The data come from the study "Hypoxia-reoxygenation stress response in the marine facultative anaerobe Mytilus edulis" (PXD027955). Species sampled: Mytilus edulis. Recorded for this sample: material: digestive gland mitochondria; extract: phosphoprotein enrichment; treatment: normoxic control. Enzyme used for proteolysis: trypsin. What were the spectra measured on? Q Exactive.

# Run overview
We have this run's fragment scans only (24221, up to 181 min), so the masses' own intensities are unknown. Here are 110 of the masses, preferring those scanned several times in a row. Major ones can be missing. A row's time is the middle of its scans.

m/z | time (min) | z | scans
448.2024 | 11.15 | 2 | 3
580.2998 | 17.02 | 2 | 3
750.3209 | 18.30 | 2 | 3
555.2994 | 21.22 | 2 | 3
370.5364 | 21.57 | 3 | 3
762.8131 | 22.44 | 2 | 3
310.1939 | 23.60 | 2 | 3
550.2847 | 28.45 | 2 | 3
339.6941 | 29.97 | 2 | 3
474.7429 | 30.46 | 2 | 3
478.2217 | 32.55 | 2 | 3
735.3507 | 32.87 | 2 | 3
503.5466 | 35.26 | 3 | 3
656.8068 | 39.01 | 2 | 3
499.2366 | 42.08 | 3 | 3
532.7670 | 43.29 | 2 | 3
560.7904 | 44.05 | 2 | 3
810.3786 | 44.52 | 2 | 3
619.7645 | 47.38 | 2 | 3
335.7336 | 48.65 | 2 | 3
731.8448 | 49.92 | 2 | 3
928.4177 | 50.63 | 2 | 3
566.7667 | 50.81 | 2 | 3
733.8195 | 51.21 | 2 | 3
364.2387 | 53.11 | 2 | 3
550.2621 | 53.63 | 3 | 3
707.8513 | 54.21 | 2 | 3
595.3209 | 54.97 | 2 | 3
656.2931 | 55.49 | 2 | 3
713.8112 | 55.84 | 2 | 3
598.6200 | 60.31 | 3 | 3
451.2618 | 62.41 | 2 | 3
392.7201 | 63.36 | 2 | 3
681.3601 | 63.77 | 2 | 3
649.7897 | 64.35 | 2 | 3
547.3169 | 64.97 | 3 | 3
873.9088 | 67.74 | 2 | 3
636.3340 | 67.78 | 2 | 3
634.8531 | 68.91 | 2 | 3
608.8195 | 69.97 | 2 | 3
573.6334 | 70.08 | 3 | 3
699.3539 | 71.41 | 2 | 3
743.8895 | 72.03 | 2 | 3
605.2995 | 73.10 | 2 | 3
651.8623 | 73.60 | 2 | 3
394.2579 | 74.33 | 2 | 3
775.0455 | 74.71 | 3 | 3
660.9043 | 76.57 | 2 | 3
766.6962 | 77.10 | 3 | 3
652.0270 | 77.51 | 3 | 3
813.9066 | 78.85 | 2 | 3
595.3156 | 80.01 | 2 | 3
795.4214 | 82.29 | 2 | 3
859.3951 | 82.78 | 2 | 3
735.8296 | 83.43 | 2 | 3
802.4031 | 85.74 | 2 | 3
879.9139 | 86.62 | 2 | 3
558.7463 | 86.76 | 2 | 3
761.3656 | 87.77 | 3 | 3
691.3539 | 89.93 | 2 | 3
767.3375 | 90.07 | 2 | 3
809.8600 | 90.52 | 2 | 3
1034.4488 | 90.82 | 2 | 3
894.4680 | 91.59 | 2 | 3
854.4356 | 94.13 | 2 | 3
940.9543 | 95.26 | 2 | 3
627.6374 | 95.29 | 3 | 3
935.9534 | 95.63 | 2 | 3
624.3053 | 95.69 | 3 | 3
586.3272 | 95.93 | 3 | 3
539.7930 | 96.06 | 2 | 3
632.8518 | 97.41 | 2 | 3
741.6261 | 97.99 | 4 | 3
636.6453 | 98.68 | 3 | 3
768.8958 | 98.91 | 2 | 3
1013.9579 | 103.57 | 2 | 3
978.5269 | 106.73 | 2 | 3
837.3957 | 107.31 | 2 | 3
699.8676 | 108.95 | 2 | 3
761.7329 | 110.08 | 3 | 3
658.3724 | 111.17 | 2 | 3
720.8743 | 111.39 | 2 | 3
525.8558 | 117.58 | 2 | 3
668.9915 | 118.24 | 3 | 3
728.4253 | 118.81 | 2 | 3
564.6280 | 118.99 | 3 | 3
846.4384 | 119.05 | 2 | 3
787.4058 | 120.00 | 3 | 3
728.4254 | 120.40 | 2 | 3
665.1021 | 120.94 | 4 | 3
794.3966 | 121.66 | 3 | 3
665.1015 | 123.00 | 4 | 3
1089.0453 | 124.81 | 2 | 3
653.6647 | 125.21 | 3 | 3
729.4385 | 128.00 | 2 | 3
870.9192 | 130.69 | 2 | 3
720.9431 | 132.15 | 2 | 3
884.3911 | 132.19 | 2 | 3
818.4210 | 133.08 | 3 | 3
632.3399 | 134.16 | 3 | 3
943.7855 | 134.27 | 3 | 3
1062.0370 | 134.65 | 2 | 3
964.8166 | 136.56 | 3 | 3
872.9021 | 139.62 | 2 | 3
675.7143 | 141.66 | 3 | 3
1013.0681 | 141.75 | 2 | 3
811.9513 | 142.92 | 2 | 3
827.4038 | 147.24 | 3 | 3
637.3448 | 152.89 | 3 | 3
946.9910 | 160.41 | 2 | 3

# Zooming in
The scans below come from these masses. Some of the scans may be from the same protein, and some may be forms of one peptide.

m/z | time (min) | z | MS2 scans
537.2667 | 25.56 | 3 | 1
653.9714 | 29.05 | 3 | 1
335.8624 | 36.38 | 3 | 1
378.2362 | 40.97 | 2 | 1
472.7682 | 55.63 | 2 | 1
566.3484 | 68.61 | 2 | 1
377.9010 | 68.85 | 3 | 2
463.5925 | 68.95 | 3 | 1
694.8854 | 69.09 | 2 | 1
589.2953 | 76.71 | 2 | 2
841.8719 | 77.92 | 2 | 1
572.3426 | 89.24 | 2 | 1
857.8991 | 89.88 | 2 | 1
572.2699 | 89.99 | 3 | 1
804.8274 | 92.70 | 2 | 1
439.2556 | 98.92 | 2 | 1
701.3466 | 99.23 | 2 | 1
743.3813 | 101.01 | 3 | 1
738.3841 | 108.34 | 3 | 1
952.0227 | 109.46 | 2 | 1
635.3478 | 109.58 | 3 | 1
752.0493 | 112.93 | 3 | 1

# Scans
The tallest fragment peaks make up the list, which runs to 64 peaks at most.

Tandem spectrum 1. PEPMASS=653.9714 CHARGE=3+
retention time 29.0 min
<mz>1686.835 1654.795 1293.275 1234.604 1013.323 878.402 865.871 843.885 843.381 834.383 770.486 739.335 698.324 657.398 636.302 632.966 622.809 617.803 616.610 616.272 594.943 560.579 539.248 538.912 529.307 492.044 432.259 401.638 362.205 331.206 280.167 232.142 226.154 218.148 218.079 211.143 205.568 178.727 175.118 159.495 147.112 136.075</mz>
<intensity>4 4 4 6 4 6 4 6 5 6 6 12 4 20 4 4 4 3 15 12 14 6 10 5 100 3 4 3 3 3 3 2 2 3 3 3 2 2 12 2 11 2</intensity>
Fragment matches: y1 175.118; y2 232.142; y3 331.206; y4 432.259; y5 529.307; y6 657.398; y7 770.486; y11 1234.604; y11 2+ 617.803; y16 3+ 616.272; b2 211.143; KP internal 226.154; y16 3+ isotope 616.610
Leading candidate: IPAHM(+15.99)C(+57.02)GC(+57.02)C(+57.02)SLKPTVGR - 99%
Protein: fatty acid amide hydrolase (MEDL_43801, A0A8S3TKX3)

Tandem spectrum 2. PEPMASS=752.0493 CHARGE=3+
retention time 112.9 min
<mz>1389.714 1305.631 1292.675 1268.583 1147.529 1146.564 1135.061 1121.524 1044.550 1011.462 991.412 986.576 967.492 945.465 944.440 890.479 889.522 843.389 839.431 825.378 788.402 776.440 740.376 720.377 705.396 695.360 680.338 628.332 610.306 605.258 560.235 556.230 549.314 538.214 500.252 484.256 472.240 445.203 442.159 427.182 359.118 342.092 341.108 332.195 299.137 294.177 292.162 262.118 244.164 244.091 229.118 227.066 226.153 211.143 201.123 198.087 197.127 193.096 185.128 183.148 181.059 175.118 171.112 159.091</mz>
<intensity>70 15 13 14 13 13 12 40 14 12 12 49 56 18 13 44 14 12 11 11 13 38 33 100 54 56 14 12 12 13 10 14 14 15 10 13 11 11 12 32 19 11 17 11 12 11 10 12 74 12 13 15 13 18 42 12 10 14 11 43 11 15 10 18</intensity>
Fragment matches: y2 244.164; y5 680.338; y7 890.479; y12 1389.714; y12 2+ 695.360; b2 244.091; b3 359.118; y2-H2O 226.153; b2-NH3 227.066; b3-H2O 341.108; b3-NH3 342.092; b8-NH3 944.440; PIWS internal 484.256; PPTGF internal 500.252; imm. W 159.091
Leading candidate: QDDITYKPPTGFPIWSYPK with an M+1 precursor - 90%
Protein: ATP1B (MEDL_42908, A0A8S3TET5)

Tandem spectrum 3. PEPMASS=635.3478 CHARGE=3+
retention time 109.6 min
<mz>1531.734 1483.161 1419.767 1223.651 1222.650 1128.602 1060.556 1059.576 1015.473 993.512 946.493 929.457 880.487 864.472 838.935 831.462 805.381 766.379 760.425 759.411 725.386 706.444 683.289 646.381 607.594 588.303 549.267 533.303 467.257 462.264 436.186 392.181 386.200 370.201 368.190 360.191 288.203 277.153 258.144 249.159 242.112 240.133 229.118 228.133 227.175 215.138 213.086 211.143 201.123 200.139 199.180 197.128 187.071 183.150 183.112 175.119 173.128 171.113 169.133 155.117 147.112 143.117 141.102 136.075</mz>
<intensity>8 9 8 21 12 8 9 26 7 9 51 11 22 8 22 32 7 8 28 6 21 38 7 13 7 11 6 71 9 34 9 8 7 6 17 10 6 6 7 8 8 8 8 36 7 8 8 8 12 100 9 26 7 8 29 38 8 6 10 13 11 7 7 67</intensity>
Fragment matches: y1 175.119; y4 462.264; y5 533.303; y6 646.381; y7 760.425; y8 831.462; y9 946.493; y10 1059.576; y11 1222.650; y14 2+ 759.411; b2 228.133; b4 386.200; y9-NH3 929.457; b4-H2O 368.190; b5-H2O 467.257; a2 200.139; LG-CO internal 143.117; VP-CO internal 169.133; LG internal 171.113; TV-CO internal 173.128; TV-H2O internal 183.112; DA internal 187.071; VP internal 197.128; TV internal 201.123; LD internal 229.118; GTV-H2O internal 240.133; YL-CO internal 249.159; GTV internal 258.144; YL internal 277.153; PVY internal 360.191; YLD internal 392.181; PVYLD internal 588.303; imm. Y 136.075; y11 isotope 1223.651
Leading candidate: NLGTVPVYLDANLASTVR with an M+1 precursor - 99%
Protein: SURF1-like protein (MEDL_15462, A0A8S3QVN2)

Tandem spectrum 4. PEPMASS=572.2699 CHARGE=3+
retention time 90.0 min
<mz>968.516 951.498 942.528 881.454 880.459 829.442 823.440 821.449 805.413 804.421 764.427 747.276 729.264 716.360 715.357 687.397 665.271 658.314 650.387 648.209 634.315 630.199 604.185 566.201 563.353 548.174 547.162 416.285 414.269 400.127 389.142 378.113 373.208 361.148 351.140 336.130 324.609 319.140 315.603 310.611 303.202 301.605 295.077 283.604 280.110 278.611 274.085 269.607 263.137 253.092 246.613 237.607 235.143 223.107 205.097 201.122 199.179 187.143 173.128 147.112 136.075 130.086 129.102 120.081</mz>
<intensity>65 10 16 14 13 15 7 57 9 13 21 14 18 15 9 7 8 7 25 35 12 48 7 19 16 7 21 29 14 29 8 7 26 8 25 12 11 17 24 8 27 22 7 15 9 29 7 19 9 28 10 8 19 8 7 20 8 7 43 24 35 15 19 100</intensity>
Fragment matches: y1 147.112; y3 303.202; y4 416.285; y5 563.353; y6 650.387; y7 764.427; y8 821.449; y9 968.516; b2 253.092; b3 400.127; b4 547.162; b4 2+ 274.085; b5 648.209; b5 2+ 324.609; b6 747.276; y1-H2O 129.102; y1-NH3 130.086; y8-NH3 804.421; y9-NH3 951.498; b3-CH4SO 336.130; b5-H2O 630.199; b5-H2O 2+ 315.603; b6-H2O 729.264; TV-CO internal 173.128; TV internal 201.122; FG internal 205.097; M(+15.99)M(+15.99) internal 295.077; FGN internal 319.140; imm. F 120.081
Leading candidate: DHM(+15.99)M(+15.99)TVFGNSFLGVK - 99%
Protein: fatty acid amide hydrolase (MEDL_43801, A0A8S3TKX3)

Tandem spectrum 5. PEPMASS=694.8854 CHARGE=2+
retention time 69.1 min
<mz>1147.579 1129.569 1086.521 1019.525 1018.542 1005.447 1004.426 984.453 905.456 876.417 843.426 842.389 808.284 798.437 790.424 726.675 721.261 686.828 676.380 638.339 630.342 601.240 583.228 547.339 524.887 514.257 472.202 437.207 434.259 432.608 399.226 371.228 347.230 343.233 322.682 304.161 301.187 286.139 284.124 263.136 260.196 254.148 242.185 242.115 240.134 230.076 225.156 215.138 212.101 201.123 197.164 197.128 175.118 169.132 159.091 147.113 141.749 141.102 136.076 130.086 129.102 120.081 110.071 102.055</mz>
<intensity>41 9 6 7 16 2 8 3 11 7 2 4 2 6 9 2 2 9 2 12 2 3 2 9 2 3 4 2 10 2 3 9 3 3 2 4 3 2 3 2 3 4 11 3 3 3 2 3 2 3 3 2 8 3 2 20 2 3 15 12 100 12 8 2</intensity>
Fragment matches: y1 147.113; y2 260.196; y3 347.230; y4 434.259; y5 547.339; y6 676.380; y7 790.424; y8 905.456; y9 1018.542; y10 1147.579; y11 2+ 638.339; b2 242.185; b3 371.228; b10 1129.569; y1-H2O 129.102; y1-NH3 130.086; b2-NH3 225.156; a3 343.233; ELDN internal 472.202; imm. E 102.055
Leading candidate: LKELDNELSSIK - 99%
Protein: Glucosidase 2 subunit beta (MEDL_37522, A0A8S3SXE6)

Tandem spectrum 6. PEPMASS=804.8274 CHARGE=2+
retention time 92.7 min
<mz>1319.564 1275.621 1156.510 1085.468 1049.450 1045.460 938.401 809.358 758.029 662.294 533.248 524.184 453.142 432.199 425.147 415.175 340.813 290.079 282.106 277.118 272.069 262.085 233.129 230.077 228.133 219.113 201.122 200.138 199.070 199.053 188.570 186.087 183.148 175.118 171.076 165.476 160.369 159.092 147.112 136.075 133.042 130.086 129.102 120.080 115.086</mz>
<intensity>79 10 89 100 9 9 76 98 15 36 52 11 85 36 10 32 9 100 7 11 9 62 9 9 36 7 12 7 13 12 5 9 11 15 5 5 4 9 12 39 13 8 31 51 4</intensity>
Fragment matches: y1 175.118; y3 432.199; y4 533.248; y5 662.294; y6 809.358; y7 938.401; y8 1085.468; y9 1156.510; y10 1319.564; b2 290.079; b3 453.142; b4 524.184; y3-NH3 415.175; b2-H2O 272.069; a1 133.042; a2 262.085; a3 425.147; AF internal 219.113; FE internal 277.118; imm. F 120.080; imm. Y 136.075
Leading candidate: C(+57.02)EYAFEFETPC(+57.02)R - 99%
Protein: Glucosidase 2 subunit beta (MEDL_37522, A0A8S3SXE6)

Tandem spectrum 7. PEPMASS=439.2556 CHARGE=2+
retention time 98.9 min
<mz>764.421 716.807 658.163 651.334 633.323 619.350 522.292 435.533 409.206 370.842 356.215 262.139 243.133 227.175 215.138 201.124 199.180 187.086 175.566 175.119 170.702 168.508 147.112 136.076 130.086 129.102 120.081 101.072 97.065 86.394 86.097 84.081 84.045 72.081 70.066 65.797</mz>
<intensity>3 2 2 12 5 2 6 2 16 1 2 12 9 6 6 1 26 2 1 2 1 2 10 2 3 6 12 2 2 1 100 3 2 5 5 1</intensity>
Fragment matches: y1 147.112; y2 262.139; y3 409.206; y4 522.292; y5 651.334; y6 764.421; b2 227.175; b3 356.215; y1-H2O 129.102; y1-NH3 130.086; y5-H2O 633.323; a2 199.180; LE-CO internal 215.138; LE internal 243.133; imm. E-H2O 84.045; imm. K-NH3 84.081; imm. L/I 86.097; imm. F 120.081
Leading candidate: LLELFDK - 99%
Protein: PIK3AP1 (MEDL_35201, A0A8S3SNU5)

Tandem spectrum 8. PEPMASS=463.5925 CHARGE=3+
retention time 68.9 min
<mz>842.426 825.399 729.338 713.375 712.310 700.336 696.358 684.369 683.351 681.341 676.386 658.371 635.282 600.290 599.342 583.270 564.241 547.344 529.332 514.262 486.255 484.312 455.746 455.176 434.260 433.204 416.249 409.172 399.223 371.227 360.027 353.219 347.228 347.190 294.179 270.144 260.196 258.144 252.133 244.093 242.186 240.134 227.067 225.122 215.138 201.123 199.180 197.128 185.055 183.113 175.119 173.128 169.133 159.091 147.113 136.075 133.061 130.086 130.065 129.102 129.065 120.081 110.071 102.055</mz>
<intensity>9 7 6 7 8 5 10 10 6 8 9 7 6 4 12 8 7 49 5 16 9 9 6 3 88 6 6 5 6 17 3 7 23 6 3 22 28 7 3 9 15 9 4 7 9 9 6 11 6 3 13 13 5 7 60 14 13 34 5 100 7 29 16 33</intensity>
The same neutral mass as scan 5, at another charge and at about the same time. The peaks in common include scan 5's b2, b3, y1, y2, y3, y4, y5 and y6.
Fragment matches: y1 147.113; y2 260.196; y3 347.228; y4 434.260; y5 547.344; y6 676.386; b2 242.186; b3 371.227; b4 484.312; b5 599.342; b6 713.375; b7 842.426; y1-H2O 129.102; y1-NH3 130.086; y4-H2O 416.249; y5-H2O 529.332; y6-H2O 658.371; b3-H2O 353.219; b6-NH3 696.358; b7-NH3 825.399; LS-CO internal 173.128; LS-H2O internal 183.113; LS internal 201.123; KE-H2O internal 240.134; NE internal 244.093; KE internal 258.144; KELD internal 486.255; imm. E 102.055
Leading candidate: LKELDNELSSIK - 99%
Protein: Glucosidase 2 subunit beta (MEDL_37522, A0A8S3SXE6)

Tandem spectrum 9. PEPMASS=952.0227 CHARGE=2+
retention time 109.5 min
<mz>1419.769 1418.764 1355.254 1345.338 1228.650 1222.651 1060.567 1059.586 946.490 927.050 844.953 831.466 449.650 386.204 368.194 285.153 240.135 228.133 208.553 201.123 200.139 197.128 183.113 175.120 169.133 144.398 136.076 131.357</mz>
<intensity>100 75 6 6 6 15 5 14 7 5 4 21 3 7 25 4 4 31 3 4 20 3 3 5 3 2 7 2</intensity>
Fragment matches: y1 175.120; y8 831.466; y9 946.490; y10 1059.586; y11 1222.651; y13 1418.764; b2 228.133; b3 285.153; b4 386.204; b4-H2O 368.194; a2 200.139; VP-CO internal 169.133; TV-H2O internal 183.113; VP internal 197.128; TV internal 201.123; imm. Y 136.076; y13 isotope 1419.769
Leading candidate: NLGTVPVYLDANLASTVR - 99%
Protein: SURF1-like protein (MEDL_15462, A0A8S3QVN2)

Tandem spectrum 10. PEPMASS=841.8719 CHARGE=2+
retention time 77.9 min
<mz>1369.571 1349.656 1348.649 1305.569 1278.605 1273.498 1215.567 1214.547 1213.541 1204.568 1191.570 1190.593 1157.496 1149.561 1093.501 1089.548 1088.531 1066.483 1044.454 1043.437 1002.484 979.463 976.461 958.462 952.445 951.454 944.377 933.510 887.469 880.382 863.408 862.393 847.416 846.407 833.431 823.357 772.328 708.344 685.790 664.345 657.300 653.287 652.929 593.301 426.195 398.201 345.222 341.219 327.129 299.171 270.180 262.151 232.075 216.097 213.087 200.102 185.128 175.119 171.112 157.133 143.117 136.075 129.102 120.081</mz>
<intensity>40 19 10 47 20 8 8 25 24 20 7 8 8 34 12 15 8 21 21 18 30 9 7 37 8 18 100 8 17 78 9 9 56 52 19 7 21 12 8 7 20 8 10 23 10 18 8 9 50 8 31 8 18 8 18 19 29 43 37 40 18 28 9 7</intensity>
Fragment matches: y1 175.119; y2 262.151; y5 657.300; y6 772.328; y8 944.377; y9 1043.437; y10 1157.496; y12 1369.571; b2 185.128; y5-CH4SO 593.301; y7-CH4SO 823.357; y8-CH4SO 880.382; y12-CH4SO 1305.569; a2 157.133; PDN internal 327.129; PDNV internal 426.195; imm. F 120.081
Leading candidate: ALEPDNVGDDFM(+15.99)TSR - 99%
Protein: DNA polymerase subunit gamma-1 (MEDL_34650, A0A8S3SMI3)

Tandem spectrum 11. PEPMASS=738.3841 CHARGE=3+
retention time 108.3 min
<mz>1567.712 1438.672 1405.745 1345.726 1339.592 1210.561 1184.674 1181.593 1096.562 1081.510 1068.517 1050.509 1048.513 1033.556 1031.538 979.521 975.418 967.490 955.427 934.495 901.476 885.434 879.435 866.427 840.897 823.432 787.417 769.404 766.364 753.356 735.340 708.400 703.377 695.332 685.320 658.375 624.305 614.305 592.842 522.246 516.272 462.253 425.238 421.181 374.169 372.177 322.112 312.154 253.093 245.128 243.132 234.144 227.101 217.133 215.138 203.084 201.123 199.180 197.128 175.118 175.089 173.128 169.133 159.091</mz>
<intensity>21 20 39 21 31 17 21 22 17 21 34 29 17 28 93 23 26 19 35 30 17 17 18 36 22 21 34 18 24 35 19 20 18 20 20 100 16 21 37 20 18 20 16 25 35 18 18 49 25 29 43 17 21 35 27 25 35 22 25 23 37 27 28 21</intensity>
Fragment matches: y2 234.144; y4 462.253; y6 658.375; y7 787.417; y9 1031.538; y9 2+ 516.272; b2 203.084; b9 955.427; b10 1068.517; b11 1181.593; y7-H2O 769.404; b10-H2O 1050.509; a2 175.089; PVD internal 312.154; PFE internal 374.169; PVDI internal 425.238; PFEPVD internal 685.320
Leading candidate: AMLESQGHTLIPFEPVDISK with an M+1 precursor - 90%
Protein: fatty acid amide hydrolase (MEDL_43801, A0A8S3TKX3)

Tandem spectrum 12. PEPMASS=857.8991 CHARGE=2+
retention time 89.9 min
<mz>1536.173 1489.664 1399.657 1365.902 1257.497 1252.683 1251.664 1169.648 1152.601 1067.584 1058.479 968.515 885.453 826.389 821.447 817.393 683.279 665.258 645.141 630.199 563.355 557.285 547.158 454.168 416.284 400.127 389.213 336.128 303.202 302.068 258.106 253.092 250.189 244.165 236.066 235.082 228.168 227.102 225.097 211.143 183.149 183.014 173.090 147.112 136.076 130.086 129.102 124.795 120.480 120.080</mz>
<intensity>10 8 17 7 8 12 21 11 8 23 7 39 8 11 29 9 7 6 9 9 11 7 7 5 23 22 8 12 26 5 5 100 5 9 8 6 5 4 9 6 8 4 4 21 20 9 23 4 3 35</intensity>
The same neutral mass as scan 4, at another charge and at about the same time. Shared peaks include scan 4's b3, b4, y1, y3, y4, y5, y8 and y9.
Fragment matches: y1 147.112; y3 303.202; y4 416.284; y5 563.355; y8 821.447; y9 968.515; y10 1067.584; b2 253.092; b3 400.127; b4 547.158; y1-H2O 129.102; y1-NH3 130.086; y2-H2O 228.168; y12-CH4SO 1251.664; b2-H2O 235.082; b3-CH4SO 336.128; b5-H2O 630.199; b6-CH4SO 683.279; a2 225.097; imm. F 120.080
Leading candidate: DHM(+15.99)M(+15.99)TVFGNSFLGVK - 99%
Protein: fatty acid amide hydrolase (MEDL_43801, A0A8S3TKX3)

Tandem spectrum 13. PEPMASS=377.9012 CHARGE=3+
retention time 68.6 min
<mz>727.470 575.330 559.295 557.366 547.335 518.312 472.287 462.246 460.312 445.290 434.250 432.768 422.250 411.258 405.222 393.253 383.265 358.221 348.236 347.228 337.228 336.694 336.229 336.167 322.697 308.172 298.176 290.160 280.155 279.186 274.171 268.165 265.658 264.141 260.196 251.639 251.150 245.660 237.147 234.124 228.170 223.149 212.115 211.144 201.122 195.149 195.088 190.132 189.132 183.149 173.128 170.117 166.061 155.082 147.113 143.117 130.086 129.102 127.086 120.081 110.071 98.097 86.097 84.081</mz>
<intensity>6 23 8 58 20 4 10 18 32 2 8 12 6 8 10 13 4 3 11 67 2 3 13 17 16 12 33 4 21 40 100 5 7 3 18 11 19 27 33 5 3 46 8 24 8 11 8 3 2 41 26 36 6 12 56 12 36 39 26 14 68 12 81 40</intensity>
Fragment matches: y1 147.113; y2 260.196; y3 347.228; y4 460.312; y5 557.366; y5 2+ 279.186; y7 727.470; y8 2+ 432.768; b2 155.082; b3 268.165; b4 405.222; b5 462.246; b6 575.330; b7 2+ 336.694; y1-H2O 129.102; y1-NH3 130.086; a2 127.086; a5 434.250; a6 547.335; IS-CO internal 173.128; PL-CO internal 183.149; HG internal 195.088; IS internal 201.122; PL internal 211.144; LH internal 251.150; PIS internal 298.176; LHG internal 308.172; IPIS internal 411.258; imm. K-NH3 84.081; imm. L/I 86.097; imm. H 110.071
Leading candidate: GPLHGIPISLK - 99%
Protein: fatty acid amide hydrolase (MEDL_43801, A0A8S3TKX3)

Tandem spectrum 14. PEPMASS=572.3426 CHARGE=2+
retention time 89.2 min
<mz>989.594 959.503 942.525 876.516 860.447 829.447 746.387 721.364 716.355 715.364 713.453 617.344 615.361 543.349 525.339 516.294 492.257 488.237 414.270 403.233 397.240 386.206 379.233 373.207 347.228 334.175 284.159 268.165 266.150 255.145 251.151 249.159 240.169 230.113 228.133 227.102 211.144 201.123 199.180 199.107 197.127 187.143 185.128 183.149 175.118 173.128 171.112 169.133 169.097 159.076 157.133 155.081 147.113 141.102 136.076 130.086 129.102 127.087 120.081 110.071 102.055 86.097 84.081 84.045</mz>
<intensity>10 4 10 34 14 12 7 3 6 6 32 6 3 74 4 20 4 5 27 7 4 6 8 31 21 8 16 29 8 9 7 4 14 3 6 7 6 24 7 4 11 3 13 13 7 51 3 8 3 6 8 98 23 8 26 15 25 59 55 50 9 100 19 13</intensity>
Fragment matches: y1 147.113; y3 347.228; y5 543.349; y7 713.453; y8 876.516; y9 989.594; b2 155.081; b3 268.165; y1-H2O 129.102; y1-NH3 130.086; y5-H2O 525.339; a2 127.087; a3 240.169; PV-CO internal 169.133; GI internal 171.112; SI-CO internal 173.128; PL-CO internal 183.149; PV internal 197.127; SI internal 201.123; PL internal 211.144; PVS-H2O internal 266.150; PVS internal 284.159; LYG internal 334.175; IPVS internal 397.240; imm. K-NH3 84.081; imm. L/I 86.097; imm. Y 136.076
Leading candidate: GPLYGIPVSIK - 99%
Protein: fatty acid amide hydrolase (MEDL_43801, A0A8S3TKX3)

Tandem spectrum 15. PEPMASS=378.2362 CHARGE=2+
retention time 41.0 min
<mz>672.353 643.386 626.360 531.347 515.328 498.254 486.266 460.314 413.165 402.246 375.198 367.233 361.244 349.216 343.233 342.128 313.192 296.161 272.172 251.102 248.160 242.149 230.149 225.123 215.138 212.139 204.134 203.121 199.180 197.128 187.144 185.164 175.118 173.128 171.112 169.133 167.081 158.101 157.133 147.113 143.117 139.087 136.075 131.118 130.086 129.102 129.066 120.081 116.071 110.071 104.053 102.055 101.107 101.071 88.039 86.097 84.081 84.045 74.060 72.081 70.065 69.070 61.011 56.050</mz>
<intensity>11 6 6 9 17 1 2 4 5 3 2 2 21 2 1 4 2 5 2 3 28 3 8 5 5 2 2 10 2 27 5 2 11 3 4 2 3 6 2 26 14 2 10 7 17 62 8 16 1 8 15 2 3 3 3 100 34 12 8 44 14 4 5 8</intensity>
Fragment matches: nothing assigned
Leading candidate: none found

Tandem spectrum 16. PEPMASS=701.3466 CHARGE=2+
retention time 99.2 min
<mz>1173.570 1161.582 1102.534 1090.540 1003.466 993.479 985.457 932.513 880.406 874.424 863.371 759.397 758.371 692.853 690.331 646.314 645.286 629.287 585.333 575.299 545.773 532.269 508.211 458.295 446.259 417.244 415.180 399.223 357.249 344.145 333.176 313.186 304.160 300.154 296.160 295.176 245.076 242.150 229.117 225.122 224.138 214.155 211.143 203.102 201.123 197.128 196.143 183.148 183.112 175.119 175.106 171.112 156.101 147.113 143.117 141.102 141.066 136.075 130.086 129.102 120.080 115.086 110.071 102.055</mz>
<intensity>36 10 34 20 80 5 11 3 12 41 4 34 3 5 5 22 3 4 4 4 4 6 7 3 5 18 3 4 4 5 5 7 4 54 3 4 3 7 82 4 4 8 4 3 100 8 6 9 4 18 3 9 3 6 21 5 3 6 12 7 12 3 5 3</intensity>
Fragment matches: y1 175.119; y2 304.160; y3 417.244; y4 532.269; y5 646.314; y6 759.397; y7 874.424; y8 1003.466; y9 1102.534; y10 1173.570; b2 229.117; b3 300.154; b4 399.223; y5-NH3 629.287; a2 201.123; AV-CO internal 143.117; AV internal 171.112; ED internal 245.076; VED internal 344.145; AVED internal 415.180; imm. E 102.055
Leading candidate: DIAVEDINDLER - 99%
Protein: Cyclin-Y,Cyclin-Y-like protein 1,Cyclin-Y-like protein 1-B,Cyclin-Y-like protein 2,Cyclin-Y-like protein 1-A,Putative cyclin-Y-like protein 3 (MEDL_48737, A0A8S3TRR8)

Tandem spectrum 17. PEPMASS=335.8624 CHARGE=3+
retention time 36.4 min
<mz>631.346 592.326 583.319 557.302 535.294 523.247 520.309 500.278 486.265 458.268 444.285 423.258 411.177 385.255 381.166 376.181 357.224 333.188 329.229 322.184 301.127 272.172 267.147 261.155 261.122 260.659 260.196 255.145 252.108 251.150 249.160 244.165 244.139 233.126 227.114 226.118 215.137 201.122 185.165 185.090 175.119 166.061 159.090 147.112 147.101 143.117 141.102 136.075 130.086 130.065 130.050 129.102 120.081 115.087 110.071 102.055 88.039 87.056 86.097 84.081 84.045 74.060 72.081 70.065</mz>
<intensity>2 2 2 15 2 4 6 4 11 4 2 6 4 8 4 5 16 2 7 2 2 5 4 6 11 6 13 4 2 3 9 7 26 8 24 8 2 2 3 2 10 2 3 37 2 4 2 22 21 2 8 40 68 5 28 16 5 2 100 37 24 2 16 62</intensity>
Fragment matches: y1 147.112; y1 2+ 74.060; y2 260.196; y3 423.258; y4 520.309; y4 2+ 260.659; b2 244.139; b3 357.224; b4 486.265; b5 583.319; y1-H2O 129.102; y1-NH3 130.086; y5-H2O 631.346; b2-NH3 227.114; a3 329.229; a4 458.268; PY-CO internal 233.126; PY internal 261.122; imm. P 70.065; imm. E-H2O 84.045; imm. K-NH3 84.081; imm. L/I 86.097; imm. E 102.055; imm. Y 136.075
Leading candidate: SRLEPYIK - 99%
Protein: SURF1-like protein (MEDL_15462, A0A8S3QVN2)

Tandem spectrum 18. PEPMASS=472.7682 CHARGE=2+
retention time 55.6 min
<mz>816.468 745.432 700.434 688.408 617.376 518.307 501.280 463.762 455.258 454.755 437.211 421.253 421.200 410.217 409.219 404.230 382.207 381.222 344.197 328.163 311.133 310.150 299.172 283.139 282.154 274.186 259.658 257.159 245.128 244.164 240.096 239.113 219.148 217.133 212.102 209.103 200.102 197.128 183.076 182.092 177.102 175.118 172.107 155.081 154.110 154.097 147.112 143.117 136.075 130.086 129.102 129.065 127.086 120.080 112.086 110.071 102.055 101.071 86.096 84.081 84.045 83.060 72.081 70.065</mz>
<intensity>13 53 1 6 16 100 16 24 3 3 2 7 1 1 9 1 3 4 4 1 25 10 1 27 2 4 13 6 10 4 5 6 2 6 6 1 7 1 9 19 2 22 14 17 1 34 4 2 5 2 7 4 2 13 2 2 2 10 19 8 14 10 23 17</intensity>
Fragment matches: y1 175.118; y2 274.186; y3 421.253; y4 518.307; y4 2+ 259.658; y5 617.376; y6 688.408; y7 745.432; y8 816.468; b2 200.102; b4 328.163; y2-NH3 257.159; y3-NH3 404.230; y4-NH3 501.280; b2-H2O 182.092; b2-NH3 183.076; b3-H2O 239.113; b3-NH3 240.096; b4-H2O 310.150; b4-NH3 311.133; b5-H2O 409.219; a1 101.071; a2 172.107; precursor-H2O 2+ 463.762; AG internal 129.065; VP internal 197.128; PF-CO internal 217.133; PF internal 245.128; AGAV internal 299.172; VPF internal 344.197; imm. P 70.065; imm. V 72.081; imm. Q-NH3 84.045; imm. R-NH3 112.086; imm. F 120.080
Leading candidate: QAGAVPFVR - 99%
Protein: fatty acid amide hydrolase (MEDL_43801, A0A8S3TKX3)

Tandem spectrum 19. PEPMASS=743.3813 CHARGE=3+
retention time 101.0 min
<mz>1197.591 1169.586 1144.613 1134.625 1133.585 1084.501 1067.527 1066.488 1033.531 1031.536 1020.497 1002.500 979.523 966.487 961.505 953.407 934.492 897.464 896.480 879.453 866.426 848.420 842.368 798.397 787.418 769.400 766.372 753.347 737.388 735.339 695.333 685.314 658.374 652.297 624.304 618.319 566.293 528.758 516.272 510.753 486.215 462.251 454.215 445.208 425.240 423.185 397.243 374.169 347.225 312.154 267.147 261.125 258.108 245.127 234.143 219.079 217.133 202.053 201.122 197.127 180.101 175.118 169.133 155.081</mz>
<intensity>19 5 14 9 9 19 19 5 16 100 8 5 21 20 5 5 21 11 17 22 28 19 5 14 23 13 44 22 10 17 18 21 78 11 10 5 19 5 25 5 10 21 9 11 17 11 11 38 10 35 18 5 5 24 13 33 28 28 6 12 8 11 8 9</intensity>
Fragment matches: y2 234.143; y3 347.225; y4 462.251; y6 658.374; y7 787.418; y8 934.492; y9 1031.536; y9 2+ 516.272; y10 1144.613; b2 219.079; b9 2+ 486.215; b10 1084.501; b11 1197.591; y7-H2O 769.400; b2-CH4SO 155.081; b9-H2O 953.407; b10-H2O 1066.488; b11-CH4SO 1133.585; a11 1169.586; PVD internal 312.154; PFE internal 374.169; PVDI internal 425.240; PFEPVD internal 685.314
Leading candidate: AM(+15.99)LESQGHTLIPFEPVDISK - 99%
Protein: fatty acid amide hydrolase (MEDL_43801, A0A8S3TKX3)

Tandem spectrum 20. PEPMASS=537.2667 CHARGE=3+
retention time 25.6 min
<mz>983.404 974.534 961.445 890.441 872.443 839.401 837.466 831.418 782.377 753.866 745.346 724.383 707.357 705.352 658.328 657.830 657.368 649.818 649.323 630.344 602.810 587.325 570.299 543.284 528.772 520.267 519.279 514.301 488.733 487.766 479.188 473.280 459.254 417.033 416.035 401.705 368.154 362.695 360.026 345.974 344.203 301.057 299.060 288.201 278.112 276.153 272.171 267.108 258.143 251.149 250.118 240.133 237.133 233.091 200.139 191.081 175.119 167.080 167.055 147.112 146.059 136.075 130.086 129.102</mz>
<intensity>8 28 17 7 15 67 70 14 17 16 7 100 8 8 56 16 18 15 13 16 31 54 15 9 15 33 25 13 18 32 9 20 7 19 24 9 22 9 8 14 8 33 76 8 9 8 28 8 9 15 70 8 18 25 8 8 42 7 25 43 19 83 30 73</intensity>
Fragment matches: y1 175.119; y2 288.201; y4 473.280; y5 587.325; y6 724.383; y6 2+ 362.695; y7 837.466; y8 974.534; y8 2+ 487.766; y10 2+ 602.810; b2 278.112; y5-NH3 570.299; y6-NH3 707.357; y9-H2O 2+ 543.284; y11-H2O 2+ 657.830; y11-NH3 2+ 658.328; a2 250.118; HL internal 251.149; EH internal 267.108; TEH internal 368.154; imm. Y 136.075
Leading candidate: NYQTEHLHNNALR - 99%
Protein: Cyclin-Y,Cyclin-Y-like protein 1,Cyclin-Y-like protein 1-B,Cyclin-Y-like protein 2,Cyclin-Y-like protein 1-A,Putative cyclin-Y-like protein 3 (MEDL_48737, A0A8S3TRR8)

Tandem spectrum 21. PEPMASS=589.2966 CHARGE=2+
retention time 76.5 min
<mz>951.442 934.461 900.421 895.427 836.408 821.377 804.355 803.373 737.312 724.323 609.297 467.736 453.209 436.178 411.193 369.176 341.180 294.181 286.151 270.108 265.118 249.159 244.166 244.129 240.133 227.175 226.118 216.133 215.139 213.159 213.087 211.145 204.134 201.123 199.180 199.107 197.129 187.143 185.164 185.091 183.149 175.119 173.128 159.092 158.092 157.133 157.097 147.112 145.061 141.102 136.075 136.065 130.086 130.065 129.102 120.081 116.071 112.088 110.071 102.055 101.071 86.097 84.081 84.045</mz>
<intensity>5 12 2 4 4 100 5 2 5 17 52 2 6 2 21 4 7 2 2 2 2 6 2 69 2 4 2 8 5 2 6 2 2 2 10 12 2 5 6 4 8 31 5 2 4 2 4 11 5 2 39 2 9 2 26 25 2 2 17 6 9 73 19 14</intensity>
Fragment matches: y1 175.119; y3 453.209; y5 609.297; y6 724.323; y7 821.377; y7 2+ 411.193; y8 934.461; y8 2+ 467.736; b2 145.061; b3 244.129; y1-NH3 158.092; y3-NH3 436.178; y7-H2O 803.373; y7-NH3 804.355; b3-H2O 226.118; a3 216.133; GV-CO internal 129.102; GV internal 157.097; LP-CO internal 183.149; PD-CO internal 185.091; VL-CO internal 185.164; LP internal 211.145; PD internal 213.087; VL internal 213.159; PDG internal 270.108; PDGV internal 369.176; imm. L/I 86.097; imm. R-NH3 112.088; imm. Y 136.075
Leading candidate: SGVLPDGVYDR - 99%
Protein: Apextrin C-terminal domain-containing protein (MEDL_28642, A0A8S3S184)

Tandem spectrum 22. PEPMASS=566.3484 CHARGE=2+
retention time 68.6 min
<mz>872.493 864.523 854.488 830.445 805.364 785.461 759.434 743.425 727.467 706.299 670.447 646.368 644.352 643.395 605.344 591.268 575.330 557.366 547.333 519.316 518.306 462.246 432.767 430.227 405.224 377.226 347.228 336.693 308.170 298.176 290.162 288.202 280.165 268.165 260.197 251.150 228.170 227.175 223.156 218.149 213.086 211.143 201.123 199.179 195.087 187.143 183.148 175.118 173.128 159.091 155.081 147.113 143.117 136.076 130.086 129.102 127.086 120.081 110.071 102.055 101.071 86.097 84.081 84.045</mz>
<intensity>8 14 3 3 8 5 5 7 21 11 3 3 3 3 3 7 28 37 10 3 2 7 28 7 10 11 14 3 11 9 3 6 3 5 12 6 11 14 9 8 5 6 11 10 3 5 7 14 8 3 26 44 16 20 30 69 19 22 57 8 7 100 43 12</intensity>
The same neutral mass as scan 13, at another charge and at about the same time. Recurring here: that scan's b6, b7 2+, y1, y2, y3, y5, y7 and y8 2+.
Fragment matches: y1 147.113; y2 260.197; y3 347.228; y5 557.366; y6 670.447; y7 727.467; y8 864.523; y8 2+ 432.767; b2 155.081; b3 268.165; b4 405.224; b5 462.246; b6 575.330; b7 2+ 336.693; b8 785.461; b9 872.493; y1-H2O 129.102; y1-NH3 130.086; b9-H2O 854.488; a2 127.086; a4 377.226; a6 547.333; IS-CO internal 173.128; PL-CO internal 183.148; HG internal 195.087; IS internal 201.123; PL internal 211.143; LH-CO internal 223.156; LH internal 251.150; PIS-H2O internal 280.165; PIS internal 298.176; LHG internal 308.170; PLHGI internal 518.306; imm. K-NH3 84.081; imm. L/I 86.097; imm. H 110.071
Leading candidate: GPLHGIPISLK - 99%
Protein: fatty acid amide hydrolase (MEDL_43801, A0A8S3TKX3)

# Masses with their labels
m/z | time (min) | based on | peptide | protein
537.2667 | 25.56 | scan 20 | NYQTEHLHNNALR | Cyclin-Y,Cyclin-Y-like protein 1,Cyclin-Y-like protein 1-B,Cyclin-Y-like protein 2,Cyclin-Y-like protein 1-A,Putative cyclin-Y-like protein 3 (A0A8S3TRR8)
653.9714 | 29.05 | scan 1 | IPAHM(+15.99)C(+57.02)GC(+57.02)C(+57.02)SLKPTVGR | fatty acid amide hydrolase (A0A8S3TKX3)
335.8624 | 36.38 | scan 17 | SRLEPYIK | SURF1-like protein (A0A8S3QVN2)
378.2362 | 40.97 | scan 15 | unassigned | -
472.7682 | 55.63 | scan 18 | QAGAVPFVR | fatty acid amide hydrolase (A0A8S3TKX3)
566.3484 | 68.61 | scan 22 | GPLHGIPISLK | fatty acid amide hydrolase (A0A8S3TKX3)
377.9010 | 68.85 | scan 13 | GPLHGIPISLK | fatty acid amide hydrolase (A0A8S3TKX3)
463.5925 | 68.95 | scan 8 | LKELDNELSSIK | Glucosidase 2 subunit beta (A0A8S3SXE6)
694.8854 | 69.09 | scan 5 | LKELDNELSSIK | Glucosidase 2 subunit beta (A0A8S3SXE6)
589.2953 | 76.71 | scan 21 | SGVLPDGVYDR | Apextrin C-terminal domain-containing protein (A0A8S3S184)
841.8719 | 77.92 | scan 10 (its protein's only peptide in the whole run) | ALEPDNVGDDFM(+15.99)TSR | DNA polymerase subunit gamma-1 (A0A8S3SMI3) (rests on one peptide)
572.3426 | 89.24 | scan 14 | GPLYGIPVSIK | fatty acid amide hydrolase (A0A8S3TKX3)
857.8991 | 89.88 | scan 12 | DHM(+15.99)M(+15.99)TVFGNSFLGVK | fatty acid amide hydrolase (A0A8S3TKX3)
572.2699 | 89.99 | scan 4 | DHM(+15.99)M(+15.99)TVFGNSFLGVK | fatty acid amide hydrolase (A0A8S3TKX3)
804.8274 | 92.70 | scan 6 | C(+57.02)EYAFEFETPC(+57.02)R | Glucosidase 2 subunit beta (A0A8S3SXE6)
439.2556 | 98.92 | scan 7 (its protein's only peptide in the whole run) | LLELFDK | PIK3AP1 (A0A8S3SNU5) (rests on one peptide)
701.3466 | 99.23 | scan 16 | DIAVEDINDLER | Cyclin-Y,Cyclin-Y-like protein 1,Cyclin-Y-like protein 1-B,Cyclin-Y-like protein 2,Cyclin-Y-like protein 1-A,Putative cyclin-Y-like protein 3 (A0A8S3TRR8)
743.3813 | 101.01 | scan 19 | AM(+15.99)LESQGHTLIPFEPVDISK | fatty acid amide hydrolase (A0A8S3TKX3)
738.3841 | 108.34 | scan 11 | AMLESQGHTLIPFEPVDISK with an M+1 precursor | fatty acid amide hydrolase (A0A8S3TKX3)
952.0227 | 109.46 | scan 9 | NLGTVPVYLDANLASTVR | SURF1-like protein (A0A8S3QVN2)
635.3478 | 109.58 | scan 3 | NLGTVPVYLDANLASTVR with an M+1 precursor | SURF1-like protein (A0A8S3QVN2)
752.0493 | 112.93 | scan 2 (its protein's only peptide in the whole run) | QDDITYKPPTGFPIWSYPK with an M+1 precursor | ATP1B (A0A8S3TET5) (rests on one peptide)

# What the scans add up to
- Scans 1, 4, 11, 12, 13, 14, 18, 19 and 22: 6 peptides of fatty acid amide hydrolase (MEDL_43801, A0A8S3TKX3). These scans cover residues 150-160, 194-202, 262-278, 369-388, 445-459 and 707-717 of its 738 residues.
- Scans 3, 9 and 17: 2 peptides of SURF1-like protein (MEDL_15462, A0A8S3QVN2). These scans cover residues 19-26 and 211-228 of its 285 residues.
- Scans 5, 6 and 8: 2 peptides of Glucosidase 2 subunit beta (MEDL_37522, A0A8S3SXE6). These scans cover residues 391-402 and 507-518 of its 533 residues.
- Scans 16 and 20: 2 peptides of Cyclin-Y,Cyclin-Y-like protein 1,Cyclin-Y-like protein 1-B,Cyclin-Y-like protein 2,Cyclin-Y-like protein 1-A,Putative cyclin-Y-like protein 3 (MEDL_48737, A0A8S3TRR8). These scans cover residues 106-118 and 263-274 of its 360 residues.